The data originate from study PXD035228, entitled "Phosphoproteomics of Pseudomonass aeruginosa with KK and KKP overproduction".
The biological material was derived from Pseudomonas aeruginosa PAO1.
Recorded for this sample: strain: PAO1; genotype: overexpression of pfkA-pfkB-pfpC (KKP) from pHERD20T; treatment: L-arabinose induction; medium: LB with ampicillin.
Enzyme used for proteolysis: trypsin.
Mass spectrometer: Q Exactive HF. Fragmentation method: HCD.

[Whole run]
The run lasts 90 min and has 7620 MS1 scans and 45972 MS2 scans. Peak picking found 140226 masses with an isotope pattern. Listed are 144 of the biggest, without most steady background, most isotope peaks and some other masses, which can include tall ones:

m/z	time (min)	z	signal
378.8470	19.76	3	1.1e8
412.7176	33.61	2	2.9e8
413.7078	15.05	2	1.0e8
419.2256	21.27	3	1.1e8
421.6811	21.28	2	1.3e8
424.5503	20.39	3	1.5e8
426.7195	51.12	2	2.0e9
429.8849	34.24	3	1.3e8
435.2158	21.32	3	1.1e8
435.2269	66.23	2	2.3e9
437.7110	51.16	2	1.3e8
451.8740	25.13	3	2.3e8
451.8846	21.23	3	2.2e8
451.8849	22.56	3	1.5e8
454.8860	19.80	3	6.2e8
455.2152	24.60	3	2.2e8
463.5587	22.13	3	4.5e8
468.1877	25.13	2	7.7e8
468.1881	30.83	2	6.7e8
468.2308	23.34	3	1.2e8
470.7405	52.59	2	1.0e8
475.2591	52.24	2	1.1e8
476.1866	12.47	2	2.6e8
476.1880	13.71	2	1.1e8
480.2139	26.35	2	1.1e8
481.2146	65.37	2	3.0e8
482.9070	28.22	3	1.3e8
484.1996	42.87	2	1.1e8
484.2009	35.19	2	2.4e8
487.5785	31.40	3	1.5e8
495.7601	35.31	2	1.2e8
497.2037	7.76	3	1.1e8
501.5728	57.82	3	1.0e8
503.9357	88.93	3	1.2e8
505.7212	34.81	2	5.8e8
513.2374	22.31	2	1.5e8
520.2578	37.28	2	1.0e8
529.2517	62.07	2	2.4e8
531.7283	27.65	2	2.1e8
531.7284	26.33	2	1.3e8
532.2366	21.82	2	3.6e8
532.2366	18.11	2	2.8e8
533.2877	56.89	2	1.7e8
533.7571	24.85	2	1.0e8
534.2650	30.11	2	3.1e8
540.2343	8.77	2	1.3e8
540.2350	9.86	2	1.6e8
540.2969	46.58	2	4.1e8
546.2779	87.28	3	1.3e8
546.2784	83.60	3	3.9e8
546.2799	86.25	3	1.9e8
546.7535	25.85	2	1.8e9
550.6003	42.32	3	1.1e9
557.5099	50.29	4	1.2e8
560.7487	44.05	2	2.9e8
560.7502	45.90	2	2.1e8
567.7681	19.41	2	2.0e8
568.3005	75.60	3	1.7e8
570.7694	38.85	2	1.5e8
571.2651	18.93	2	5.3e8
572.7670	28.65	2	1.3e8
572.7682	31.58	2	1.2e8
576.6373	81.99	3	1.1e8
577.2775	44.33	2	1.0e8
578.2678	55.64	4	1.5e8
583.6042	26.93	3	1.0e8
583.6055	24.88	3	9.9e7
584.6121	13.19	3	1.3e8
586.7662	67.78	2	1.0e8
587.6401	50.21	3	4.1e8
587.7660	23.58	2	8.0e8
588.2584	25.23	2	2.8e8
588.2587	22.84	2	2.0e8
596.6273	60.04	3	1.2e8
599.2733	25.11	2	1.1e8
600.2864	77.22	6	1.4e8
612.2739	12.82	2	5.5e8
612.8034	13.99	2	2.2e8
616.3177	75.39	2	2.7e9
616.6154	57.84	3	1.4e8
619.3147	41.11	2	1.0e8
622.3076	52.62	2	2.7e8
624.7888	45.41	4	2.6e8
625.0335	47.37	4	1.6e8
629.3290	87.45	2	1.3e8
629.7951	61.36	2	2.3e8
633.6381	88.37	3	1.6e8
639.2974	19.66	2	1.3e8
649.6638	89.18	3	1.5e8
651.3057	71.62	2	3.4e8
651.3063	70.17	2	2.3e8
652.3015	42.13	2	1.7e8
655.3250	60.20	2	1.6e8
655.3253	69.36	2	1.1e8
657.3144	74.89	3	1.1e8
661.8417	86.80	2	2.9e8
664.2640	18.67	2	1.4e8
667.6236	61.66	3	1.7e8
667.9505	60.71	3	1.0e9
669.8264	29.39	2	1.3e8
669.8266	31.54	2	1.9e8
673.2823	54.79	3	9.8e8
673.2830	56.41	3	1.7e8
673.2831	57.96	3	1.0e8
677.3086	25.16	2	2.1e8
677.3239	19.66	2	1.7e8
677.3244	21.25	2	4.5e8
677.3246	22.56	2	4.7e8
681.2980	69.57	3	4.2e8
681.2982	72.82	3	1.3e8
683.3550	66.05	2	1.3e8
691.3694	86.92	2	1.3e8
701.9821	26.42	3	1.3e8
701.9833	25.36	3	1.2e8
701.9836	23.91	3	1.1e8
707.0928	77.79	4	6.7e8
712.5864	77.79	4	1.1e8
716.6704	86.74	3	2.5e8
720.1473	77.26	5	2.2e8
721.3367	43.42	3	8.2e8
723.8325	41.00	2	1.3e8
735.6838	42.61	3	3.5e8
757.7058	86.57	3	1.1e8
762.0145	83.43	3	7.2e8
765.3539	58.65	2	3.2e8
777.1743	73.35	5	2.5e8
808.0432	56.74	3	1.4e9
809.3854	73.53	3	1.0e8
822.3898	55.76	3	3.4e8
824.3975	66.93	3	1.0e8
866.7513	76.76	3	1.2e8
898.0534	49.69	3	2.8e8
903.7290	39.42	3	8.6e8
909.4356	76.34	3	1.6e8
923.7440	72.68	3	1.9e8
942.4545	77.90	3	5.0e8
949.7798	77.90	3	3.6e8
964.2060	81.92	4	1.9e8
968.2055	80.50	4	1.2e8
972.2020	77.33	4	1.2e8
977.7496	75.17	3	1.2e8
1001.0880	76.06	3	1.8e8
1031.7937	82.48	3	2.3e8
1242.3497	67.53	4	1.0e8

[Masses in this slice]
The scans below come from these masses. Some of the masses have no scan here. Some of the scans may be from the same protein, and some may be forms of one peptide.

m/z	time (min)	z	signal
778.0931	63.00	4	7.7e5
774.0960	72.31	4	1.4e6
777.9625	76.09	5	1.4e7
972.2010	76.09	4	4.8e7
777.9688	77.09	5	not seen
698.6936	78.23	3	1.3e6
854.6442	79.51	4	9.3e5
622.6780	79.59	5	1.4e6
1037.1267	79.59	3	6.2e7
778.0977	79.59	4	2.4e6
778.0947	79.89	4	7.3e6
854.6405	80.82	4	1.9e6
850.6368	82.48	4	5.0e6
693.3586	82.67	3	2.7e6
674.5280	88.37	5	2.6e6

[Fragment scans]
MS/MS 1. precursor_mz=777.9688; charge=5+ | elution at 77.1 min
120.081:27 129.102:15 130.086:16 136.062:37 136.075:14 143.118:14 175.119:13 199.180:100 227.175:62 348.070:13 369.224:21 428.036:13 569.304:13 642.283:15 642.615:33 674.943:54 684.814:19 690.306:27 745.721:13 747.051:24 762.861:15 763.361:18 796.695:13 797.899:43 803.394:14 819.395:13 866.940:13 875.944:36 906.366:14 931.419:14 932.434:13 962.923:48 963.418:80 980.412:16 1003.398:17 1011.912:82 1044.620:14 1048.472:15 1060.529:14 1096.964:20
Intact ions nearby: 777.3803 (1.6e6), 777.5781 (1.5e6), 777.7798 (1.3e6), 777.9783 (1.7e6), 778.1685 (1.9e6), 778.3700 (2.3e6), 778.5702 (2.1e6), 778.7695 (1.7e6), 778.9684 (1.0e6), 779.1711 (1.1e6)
Identified fragments:
y(1) +R 175.119
y(19)^2+ 1011.912
y(19)^3+ 674.943
y(21)^2+ +GL 1096.964
b(2) +LL 227.175
b(10) 1044.620
b(16)^2+ 797.899
b(18)^2+ +VG 875.944
y(19)-H3PO4^2+ 962.923
y(19)-NH3^2+ 1003.398
b(18)-H2O^2+ 866.940
a(2) 199.180
y(19)-H3PO4^2+ isotope 963.418
Proposed peptide: LLATQPHGLISGSGM[+15.9949]DVGLPDGQMGNS[+79.9663]EVGHM[+15.9949]NLGAGR [0.40]; or LLATQPHGLISGSGM[+15.9949]DVGLPDGQM[+15.9949]GNS[+79.9663]EVGHMNLGAGR [0.15]
The site of the modification is ambiguous.
Source protein: 2,3-bisphosphoglycerate-independent phosphoglycerate mutase (gpmI, Q9HU53), if the peptide is right

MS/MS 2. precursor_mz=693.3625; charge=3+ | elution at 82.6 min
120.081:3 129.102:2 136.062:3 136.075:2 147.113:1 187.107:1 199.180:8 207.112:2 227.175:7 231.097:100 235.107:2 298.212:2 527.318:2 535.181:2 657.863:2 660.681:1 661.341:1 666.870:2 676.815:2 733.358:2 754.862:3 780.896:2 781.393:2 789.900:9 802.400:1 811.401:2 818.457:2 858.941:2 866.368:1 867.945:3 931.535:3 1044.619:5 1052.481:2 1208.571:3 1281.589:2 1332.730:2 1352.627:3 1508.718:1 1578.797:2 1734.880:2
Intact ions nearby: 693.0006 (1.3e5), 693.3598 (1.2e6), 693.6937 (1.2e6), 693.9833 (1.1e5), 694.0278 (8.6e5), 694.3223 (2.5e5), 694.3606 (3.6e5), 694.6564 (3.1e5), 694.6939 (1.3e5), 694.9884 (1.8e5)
Identified fragments:
y(2) +PD 231.097
b(2) +LL 227.175
b(3) +A 298.212
b(5) +TQ 527.318
b(8) +PHG 818.457
b(9) +L 931.535
b(10) +I 1044.619
b(14) 1332.730
b(14)^2+ 666.870
b(16) +MD 1578.797
b(16)^2+ 789.900
b(18) +VG 1734.880
b(18)^2+ 867.945
b(14)-H2O^2+ 657.863
b(16)-H2O^2+ 780.896
b(16)-NH3^2+ 781.393
b(18)-H2O^2+ 858.941
a(2) 199.180
Proposed peptide: LLATQPHGLISGSGMDVGLPD [0.99]
Source protein: 2,3-bisphosphoglycerate-independent phosphoglycerate mutase (gpmI, Q9HU53)

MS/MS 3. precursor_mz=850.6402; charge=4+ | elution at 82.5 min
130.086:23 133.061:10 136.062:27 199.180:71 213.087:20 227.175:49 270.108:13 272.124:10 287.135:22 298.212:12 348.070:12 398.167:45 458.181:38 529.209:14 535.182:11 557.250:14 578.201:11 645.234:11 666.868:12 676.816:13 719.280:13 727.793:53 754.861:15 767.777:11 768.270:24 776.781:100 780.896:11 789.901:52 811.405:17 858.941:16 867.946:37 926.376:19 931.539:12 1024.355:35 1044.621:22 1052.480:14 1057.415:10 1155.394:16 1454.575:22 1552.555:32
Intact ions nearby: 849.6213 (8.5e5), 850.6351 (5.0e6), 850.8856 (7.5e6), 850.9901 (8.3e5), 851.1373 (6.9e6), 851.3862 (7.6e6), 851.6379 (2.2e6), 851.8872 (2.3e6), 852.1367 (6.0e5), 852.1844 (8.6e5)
Relative to scan 2, this peptide measures about 1321.47 Da heavier. The peaks in common include scan 2's b(2), b(3), b(9), b(10), b(14)^2+, b(16)^2+ and b(18)^2+. Moved by the same mass: that scan's y(2) to 1552.555 (y(14) here).
Identified fragments:
y(1) +N 133.061
y(4) +GHM 458.181
y(5) +V 557.250
y(9) 1024.355
y(10) +M 1155.394
y(10)^2+ 578.201
y(14) 1552.555
y(14)^2+ 776.781
b(2) +LL 227.175
b(3) +A 298.212
b(9) 931.539
b(10) +I 1044.621
b(14)^2+ 666.868
b(16)^2+ +MD 789.901
b(18)^2+ +VG 867.946
y(9)-H3PO4 926.376
y(10)-H3PO4 1057.415
y(10)-H3PO4^2+ 529.209
y(14)-H3PO4 1454.575
y(14)-H3PO4^2+ 727.793
y(14)-H2O^2+ 767.777
y(14)-NH3^2+ 768.270
b(16)-H2O^2+ 780.896
b(18)-H2O^2+ 858.941
a(2) 199.180
PD internal 213.087
PDG internal 270.108
DVG internal 272.124
PDGQ internal 398.167
Proposed peptide: LLATQPHGLISGSGMDVGLPDGQMGNS[+79.9663]EVGHMN [0.90]
Source protein: 2,3-bisphosphoglycerate-independent phosphoglycerate mutase (gpmI, Q9HU53)

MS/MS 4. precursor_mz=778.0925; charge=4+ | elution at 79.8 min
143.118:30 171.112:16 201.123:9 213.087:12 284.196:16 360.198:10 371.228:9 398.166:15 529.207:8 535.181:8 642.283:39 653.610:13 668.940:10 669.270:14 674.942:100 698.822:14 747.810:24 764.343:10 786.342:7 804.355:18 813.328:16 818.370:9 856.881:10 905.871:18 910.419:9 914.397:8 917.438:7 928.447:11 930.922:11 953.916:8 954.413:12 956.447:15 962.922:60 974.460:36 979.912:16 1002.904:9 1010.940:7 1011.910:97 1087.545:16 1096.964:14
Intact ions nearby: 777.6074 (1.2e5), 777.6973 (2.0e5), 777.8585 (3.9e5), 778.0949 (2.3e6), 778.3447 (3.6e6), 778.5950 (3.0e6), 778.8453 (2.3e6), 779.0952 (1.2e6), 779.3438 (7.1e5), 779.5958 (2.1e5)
Identified fragments:
y(4) 360.198
y(9) 928.447
y(14)^2+ 747.810
y(15)^2+ +M 813.328
y(17)^2+ +GQ 905.871
y(19)^2+ +PD 1011.910
y(19)^3+ 674.942
y(21)^2+ +GL 1096.964
b(2) +GL 171.112
b(3) +I 284.196
b(4) +S 371.228
b(9) 818.370
b(10) +V 917.438
b(11) +G 974.460
b(12) +L 1087.545
y(14)-H3PO4^2+ 698.822
y(15)-H3PO4^2+ 764.343
y(17)-H3PO4^2+ 856.881
y(18)-H3PO4^2+ 914.397
y(19)-H3PO4^2+ 962.922
y(19)-CH4SO^2+ 979.912
y(19)-H2O^2+ 1002.904
b(11)-H2O 956.447
a(2) 143.118
IS internal 201.123
PD internal 213.087
PDGQ internal 398.166
PDGQM internal 529.207
Proposed peptide: GLISGSGMDVGLPDGQMGNS[+79.9663]EVGHM[+15.9949]NLGAGR [0.90]
Source protein: 2,3-bisphosphoglycerate-independent phosphoglycerate mutase (gpmI, Q9HU53)

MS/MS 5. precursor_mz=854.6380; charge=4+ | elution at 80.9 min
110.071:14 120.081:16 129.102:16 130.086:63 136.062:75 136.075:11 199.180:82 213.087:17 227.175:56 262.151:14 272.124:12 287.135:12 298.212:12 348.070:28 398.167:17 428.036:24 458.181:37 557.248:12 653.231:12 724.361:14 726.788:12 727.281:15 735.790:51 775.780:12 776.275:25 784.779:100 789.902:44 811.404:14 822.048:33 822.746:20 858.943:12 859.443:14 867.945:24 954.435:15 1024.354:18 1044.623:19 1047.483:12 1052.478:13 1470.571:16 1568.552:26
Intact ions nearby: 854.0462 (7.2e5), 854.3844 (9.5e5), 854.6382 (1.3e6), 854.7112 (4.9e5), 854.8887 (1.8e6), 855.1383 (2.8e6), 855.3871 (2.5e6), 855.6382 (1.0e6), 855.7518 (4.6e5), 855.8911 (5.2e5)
Against scan 3, this peptide measures about 15.99 Da heavier. The peaks in common include that scan's b(2), b(3), b(10), b(16)^2+, b(18)^2+, y(4), y(5) and y(9). Moved by the same mass, divided by the ion's charge: that scan's y(14) to 1568.552, y(14)^2+ to 784.779.
Identified fragments:
y(4) 458.181
y(5) +V 557.248
y(9) 1024.354
y(14) 1568.552
y(14)^2+ 784.779
b(2) +LL 227.175
b(3) +A 298.212
b(10) 1044.623
b(16)^2+ 789.902
b(18)^2+ +VG 867.945
y(14)-H3PO4 1470.571
y(14)-H3PO4^2+ 735.790
y(14)-H2O^2+ 775.780
b(18)-H2O^2+ 858.943
a(2) 199.180
PD internal 213.087
DVG internal 272.124
PDGQ internal 398.167
immonium H 110.071
b(18)-H2O^2+ isotope 859.443
Proposed peptide: LLATQPHGLISGSGMDVGLPDGQM[+15.9949]GNS[+79.9663]EVGHMN [0.90]
Source protein: 2,3-bisphosphoglycerate-independent phosphoglycerate mutase (gpmI, Q9HU53)

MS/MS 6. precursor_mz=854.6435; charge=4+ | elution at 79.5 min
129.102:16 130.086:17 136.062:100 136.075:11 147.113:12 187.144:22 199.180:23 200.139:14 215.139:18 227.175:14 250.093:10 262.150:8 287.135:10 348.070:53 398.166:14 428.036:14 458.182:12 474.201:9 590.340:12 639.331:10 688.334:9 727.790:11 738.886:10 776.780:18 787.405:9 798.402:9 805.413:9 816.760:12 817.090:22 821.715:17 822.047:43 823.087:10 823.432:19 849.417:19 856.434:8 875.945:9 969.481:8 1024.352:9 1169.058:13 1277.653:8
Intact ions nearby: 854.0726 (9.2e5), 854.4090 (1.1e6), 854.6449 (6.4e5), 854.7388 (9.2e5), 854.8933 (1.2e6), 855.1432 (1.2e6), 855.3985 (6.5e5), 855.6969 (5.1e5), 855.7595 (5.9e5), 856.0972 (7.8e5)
Same precursor as scan 5. A modification may sit on another residue here, which would move the fragments between the two sites. Shared peaks include scan 5's b(2), y(4) and y(9).
Identified fragments:
y(4) 458.182
y(9) 1024.352
y(14)^2+ 776.780
b(2) +LL 227.175
b(18)^2+ 875.945
y(14)-H3PO4^2+ 727.790
a(2) 199.180
Proposed peptide: LLATQPHGLISGSGM[+15.9949]DVGLPDGQMGNS[+79.9663]EVGHMN [0.55]
Source protein: 2,3-bisphosphoglycerate-independent phosphoglycerate mutase (gpmI, Q9HU53), if the peptide is right

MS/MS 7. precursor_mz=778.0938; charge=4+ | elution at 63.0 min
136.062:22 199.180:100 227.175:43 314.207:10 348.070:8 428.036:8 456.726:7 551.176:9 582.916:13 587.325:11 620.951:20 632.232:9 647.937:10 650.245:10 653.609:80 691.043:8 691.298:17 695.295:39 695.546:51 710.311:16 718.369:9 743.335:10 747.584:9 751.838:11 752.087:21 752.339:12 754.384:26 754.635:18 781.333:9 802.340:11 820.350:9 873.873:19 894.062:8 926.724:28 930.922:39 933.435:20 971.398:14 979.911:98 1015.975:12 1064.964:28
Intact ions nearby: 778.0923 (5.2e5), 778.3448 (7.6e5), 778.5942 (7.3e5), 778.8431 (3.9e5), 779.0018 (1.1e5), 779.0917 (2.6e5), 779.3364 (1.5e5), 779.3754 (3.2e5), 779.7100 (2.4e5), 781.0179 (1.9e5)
Identified fragments:
y(6) 587.325
y(7) +M 718.369
y(9)^2+ +GH 456.726
b(10) 933.435
Proposed peptide: GLISGSGM[+15.9949]DVGLPDGQMGNS[+79.9663]EVGHMNLGAGR [0.25]; or GLIS[+79.9663]GSGM[+15.9949]DVGLPDGQMGNSEVGHMNLGAGR [0.05]
The site of the modification is ambiguous.
Source protein: 2,3-bisphosphoglycerate-independent phosphoglycerate mutase (gpmI, Q9HU53), if the peptide is right

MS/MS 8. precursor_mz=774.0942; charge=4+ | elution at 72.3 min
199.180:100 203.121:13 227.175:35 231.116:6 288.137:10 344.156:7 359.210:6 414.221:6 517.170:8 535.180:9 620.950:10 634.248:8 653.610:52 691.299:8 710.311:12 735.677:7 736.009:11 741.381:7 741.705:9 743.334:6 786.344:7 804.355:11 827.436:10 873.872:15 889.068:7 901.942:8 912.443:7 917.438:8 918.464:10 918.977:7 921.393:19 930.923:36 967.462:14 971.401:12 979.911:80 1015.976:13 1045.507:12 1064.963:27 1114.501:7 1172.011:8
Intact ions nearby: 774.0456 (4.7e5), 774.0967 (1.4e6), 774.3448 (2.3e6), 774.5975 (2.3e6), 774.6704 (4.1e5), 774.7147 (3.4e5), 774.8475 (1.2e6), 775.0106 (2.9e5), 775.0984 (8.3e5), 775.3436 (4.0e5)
Identified fragments: none made
Proposed peptide: unassigned

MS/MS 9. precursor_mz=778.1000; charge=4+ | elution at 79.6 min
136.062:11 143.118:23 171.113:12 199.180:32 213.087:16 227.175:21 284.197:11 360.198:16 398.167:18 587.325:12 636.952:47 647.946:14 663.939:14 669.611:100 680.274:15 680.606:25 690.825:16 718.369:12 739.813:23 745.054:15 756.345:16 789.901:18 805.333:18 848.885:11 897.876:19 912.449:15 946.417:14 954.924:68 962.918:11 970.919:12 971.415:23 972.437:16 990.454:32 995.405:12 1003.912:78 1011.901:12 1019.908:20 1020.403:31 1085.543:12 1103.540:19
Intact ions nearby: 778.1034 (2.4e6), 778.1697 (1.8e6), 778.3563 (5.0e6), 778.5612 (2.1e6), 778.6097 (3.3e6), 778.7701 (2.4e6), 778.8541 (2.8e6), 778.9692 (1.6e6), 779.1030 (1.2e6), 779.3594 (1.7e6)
The same precursor as scan 4 and at about the same time. A modification may sit on another residue here, which would move the fragments between the two sites. The peaks in common include scan 4's b(2), b(3) and y(4).
Identified fragments:
y(4) 360.198
y(6) +NL 587.325
y(7) +M 718.369
y(9) +GH 912.449
y(14)^2+ 739.813
y(15)^2+ +M 805.333
y(17)^2+ +GQ 897.876
y(19)^2+ +PD 1003.912
y(19)^3+ 669.611
b(2) +GL 171.113
b(3) +I 284.197
b(11) 990.454
b(12) +L 1103.540
y(14)-H3PO4^2+ 690.825
y(15)-H3PO4^2+ 756.345
y(17)-H3PO4^2+ 848.885
y(19)-H3PO4^2+ 954.924
y(19)-NH3^2+ 995.405
b(11)-H2O 972.437
a(2) 143.118
LI-CO internal 199.180
PD internal 213.087
LI internal 227.175
PDGQ internal 398.167
Proposed peptide: GLISGSGM[+15.9949]DVGLPDGQMGNS[+79.9663]EVGHMNLGAGR [0.90]
Source protein: 2,3-bisphosphoglycerate-independent phosphoglycerate mutase (gpmI, Q9HU53)

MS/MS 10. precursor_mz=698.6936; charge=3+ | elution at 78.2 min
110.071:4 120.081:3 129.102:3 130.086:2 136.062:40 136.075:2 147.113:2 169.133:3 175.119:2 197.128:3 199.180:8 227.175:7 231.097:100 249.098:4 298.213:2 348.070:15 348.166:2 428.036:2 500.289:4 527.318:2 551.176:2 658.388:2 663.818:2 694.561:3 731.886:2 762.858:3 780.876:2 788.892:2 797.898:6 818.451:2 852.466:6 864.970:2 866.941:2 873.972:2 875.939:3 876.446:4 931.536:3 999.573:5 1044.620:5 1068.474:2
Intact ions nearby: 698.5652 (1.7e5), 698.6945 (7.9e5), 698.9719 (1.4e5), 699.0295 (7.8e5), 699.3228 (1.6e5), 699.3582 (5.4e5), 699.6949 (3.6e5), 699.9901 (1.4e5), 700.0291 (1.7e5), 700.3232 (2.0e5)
Compared with scan 2, the neutral mass is about 15.99 Da heavier. Recurring here: that scan's b(2), b(3), b(5), b(8), b(9), b(10) and y(2). Moved by the same mass, divided by the ion's charge: that scan's b(16)^2+ to 797.898, b(18)^2+ to 875.939.
Identified fragments:
y(2) +PD 231.097
b(2) +LL 227.175
b(3) +A 298.213
b(5) +TQ 527.318
b(8) +PHG 818.451
b(9) +L 931.536
b(10) +I 1044.620
b(16)^2+ 797.898
b(18)^2+ +VG 875.939
b(16)-H2O^2+ 788.892
b(18)-H2O^2+ 866.941
a(2) 199.180
immonium H 110.071
b(18)^2+ isotope 876.446
Proposed peptide: LLATQPHGLISGSGM[+15.9949]DVGLPD [0.90]
Source protein: 2,3-bisphosphoglycerate-independent phosphoglycerate mutase (gpmI, Q9HU53)

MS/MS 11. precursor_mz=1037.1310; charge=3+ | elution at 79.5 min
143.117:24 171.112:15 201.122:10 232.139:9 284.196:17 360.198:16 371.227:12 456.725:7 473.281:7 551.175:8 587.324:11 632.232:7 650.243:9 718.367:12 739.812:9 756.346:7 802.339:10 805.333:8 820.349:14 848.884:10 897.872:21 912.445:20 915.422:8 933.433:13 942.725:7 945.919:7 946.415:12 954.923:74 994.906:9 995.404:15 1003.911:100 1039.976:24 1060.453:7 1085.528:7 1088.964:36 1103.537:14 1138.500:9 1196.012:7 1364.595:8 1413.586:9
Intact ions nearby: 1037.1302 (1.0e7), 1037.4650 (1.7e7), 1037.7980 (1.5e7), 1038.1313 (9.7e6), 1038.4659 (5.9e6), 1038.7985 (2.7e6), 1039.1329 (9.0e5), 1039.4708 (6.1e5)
Same neutral mass as scan 9, at another charge and at about the same time. Recurring here: that scan's y(4), y(6), y(7), y(9), y(14)^2+, y(15)^2+, y(17)^2+ and y(19)^2+.
Identified fragments:
y(2) +GR 232.139
y(4) +GA 360.198
y(5) +L 473.281
y(6) +N 587.324
y(7) +M 718.367
y(9) +GH 912.445
y(9)^2+ 456.725
y(14)^2+ 739.812
y(15)^2+ +M 805.333
y(17)^2+ +GQ 897.872
y(19)^2+ +PD 1003.911
y(20)^2+ +L 1060.453
y(21)^2+ +G 1088.964
y(22)^2+ +V 1138.500
y(23)^2+ +D 1196.012
y(28)^2+ 1413.586
y(28)^3+ 942.725
b(2) +GL 171.112
b(3) +I 284.196
b(4) +S 371.227
b(10) 933.433
b(12) +GL 1103.537
y(15)-H3PO4^2+ 756.346
y(17)-H3PO4^2+ 848.884
y(19)-H3PO4^2+ 954.923
y(19)-H2O^2+ 994.906
y(19)-NH3^2+ 995.404
y(21)-H3PO4^2+ 1039.976
y(28)-H3PO4^2+ 1364.595
b(10)-H2O 915.422
b(12)-H2O 1085.528
a(2) 143.117
IS internal 201.122
Proposed peptide: GLISGSGM[+15.9949]DVGLPDGQMGNS[+79.9663]EVGHMNLGAGR [0.99]
Source protein: 2,3-bisphosphoglycerate-independent phosphoglycerate mutase (gpmI, Q9HU53)

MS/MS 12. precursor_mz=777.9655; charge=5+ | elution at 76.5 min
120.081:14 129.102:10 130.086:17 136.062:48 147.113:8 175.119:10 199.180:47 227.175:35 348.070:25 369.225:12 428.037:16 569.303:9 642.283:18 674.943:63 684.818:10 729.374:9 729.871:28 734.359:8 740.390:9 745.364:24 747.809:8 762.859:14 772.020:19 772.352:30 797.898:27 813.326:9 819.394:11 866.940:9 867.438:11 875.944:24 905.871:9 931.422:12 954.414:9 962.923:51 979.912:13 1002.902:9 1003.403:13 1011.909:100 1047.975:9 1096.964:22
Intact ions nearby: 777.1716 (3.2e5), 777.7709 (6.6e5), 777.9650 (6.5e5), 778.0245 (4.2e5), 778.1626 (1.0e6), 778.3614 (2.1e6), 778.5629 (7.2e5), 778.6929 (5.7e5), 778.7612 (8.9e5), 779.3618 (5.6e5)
Relative to scan 4, the neutral mass is about 776.45 Da heavier. Recurring here: that scan's y(14)^2+, y(15)^2+, y(17)^2+, y(19)^2+, y(19)^3+ and y(21)^2+.
Identified fragments:
y(1) +R 175.119
y(7) 734.359
y(14)^2+ 747.809
y(15)^2+ +M 813.326
y(17)^2+ +GQ 905.871
y(19)^2+ +PD 1011.909
y(19)^3+ 674.943
y(21)^2+ +GL 1096.964
b(2) +LL 227.175
b(15)^2+ 740.390
b(16)^2+ +D 797.898
b(18)^2+ +VG 875.944
y(19)-H3PO4^2+ 962.923
y(19)-CH4SO^2+ 979.912
y(19)-H2O^2+ 1002.902
y(19)-NH3^2+ 1003.403
y(21)-H3PO4^2+ 1047.975
b(18)-H2O^2+ 866.940
a(2) 199.180
b(18)-H2O^2+ isotope 867.438
Proposed peptide: LLATQPHGLISGSGM[+15.9949]DVGLPDGQMGNS[+79.9663]EVGHM[+15.9949]NLGAGR [0.85]
Source protein: 2,3-bisphosphoglycerate-independent phosphoglycerate mutase (gpmI, Q9HU53)

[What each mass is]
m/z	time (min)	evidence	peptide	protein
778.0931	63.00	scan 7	GLISGSGM[+15.9949]DVGLPDGQMGNS[+79.9663]EVGHMNLGAGR (only a guess)	gpmI, if the peptide is right
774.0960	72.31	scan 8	unlabelled	-
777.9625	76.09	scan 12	LLATQPHGLISGSGM[+15.9949]DVGLPDGQMGNS[+79.9663]EVGHM[+15.9949]NLGAGR	gpmI
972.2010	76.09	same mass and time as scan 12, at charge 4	LLATQPHGLISGSGM[+15.9949]DVGLPDGQMGNS[+79.9663]EVGHM[+15.9949]NLGAGR	gpmI
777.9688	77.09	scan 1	LLATQPHGLISGSGM[+15.9949]DVGLPDGQMGNS[+79.9663]EVGHM[+15.9949]NLGAGR (only a guess)	gpmI, if the peptide is right
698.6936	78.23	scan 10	LLATQPHGLISGSGM[+15.9949]DVGLPD	gpmI
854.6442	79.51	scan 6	LLATQPHGLISGSGM[+15.9949]DVGLPDGQMGNS[+79.9663]EVGHMN (uncertain)	gpmI, if the peptide is right
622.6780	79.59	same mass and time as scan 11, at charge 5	GLISGSGM[+15.9949]DVGLPDGQMGNS[+79.9663]EVGHMNLGAGR	gpmI
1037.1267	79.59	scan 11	GLISGSGM[+15.9949]DVGLPDGQMGNS[+79.9663]EVGHMNLGAGR	gpmI
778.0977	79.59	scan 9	GLISGSGM[+15.9949]DVGLPDGQMGNS[+79.9663]EVGHMNLGAGR	gpmI
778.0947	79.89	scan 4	GLISGSGMDVGLPDGQMGNS[+79.9663]EVGHM[+15.9949]NLGAGR	gpmI
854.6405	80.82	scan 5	LLATQPHGLISGSGMDVGLPDGQM[+15.9949]GNS[+79.9663]EVGHMN	gpmI
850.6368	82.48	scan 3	LLATQPHGLISGSGMDVGLPDGQMGNS[+79.9663]EVGHMN	gpmI
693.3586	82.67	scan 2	LLATQPHGLISGSGMDVGLPD	gpmI
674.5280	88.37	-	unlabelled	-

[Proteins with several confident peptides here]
- Scans 2, 3, 4, 5, 9, 10, 11 and 12: 4 peptides of 2,3-bisphosphoglycerate-independent phosphoglycerate mutase (gpmI, Q9HU53). These scans cover residues 38-75 of its 515 residues. Scans 1, 6 and 7 may belong here too.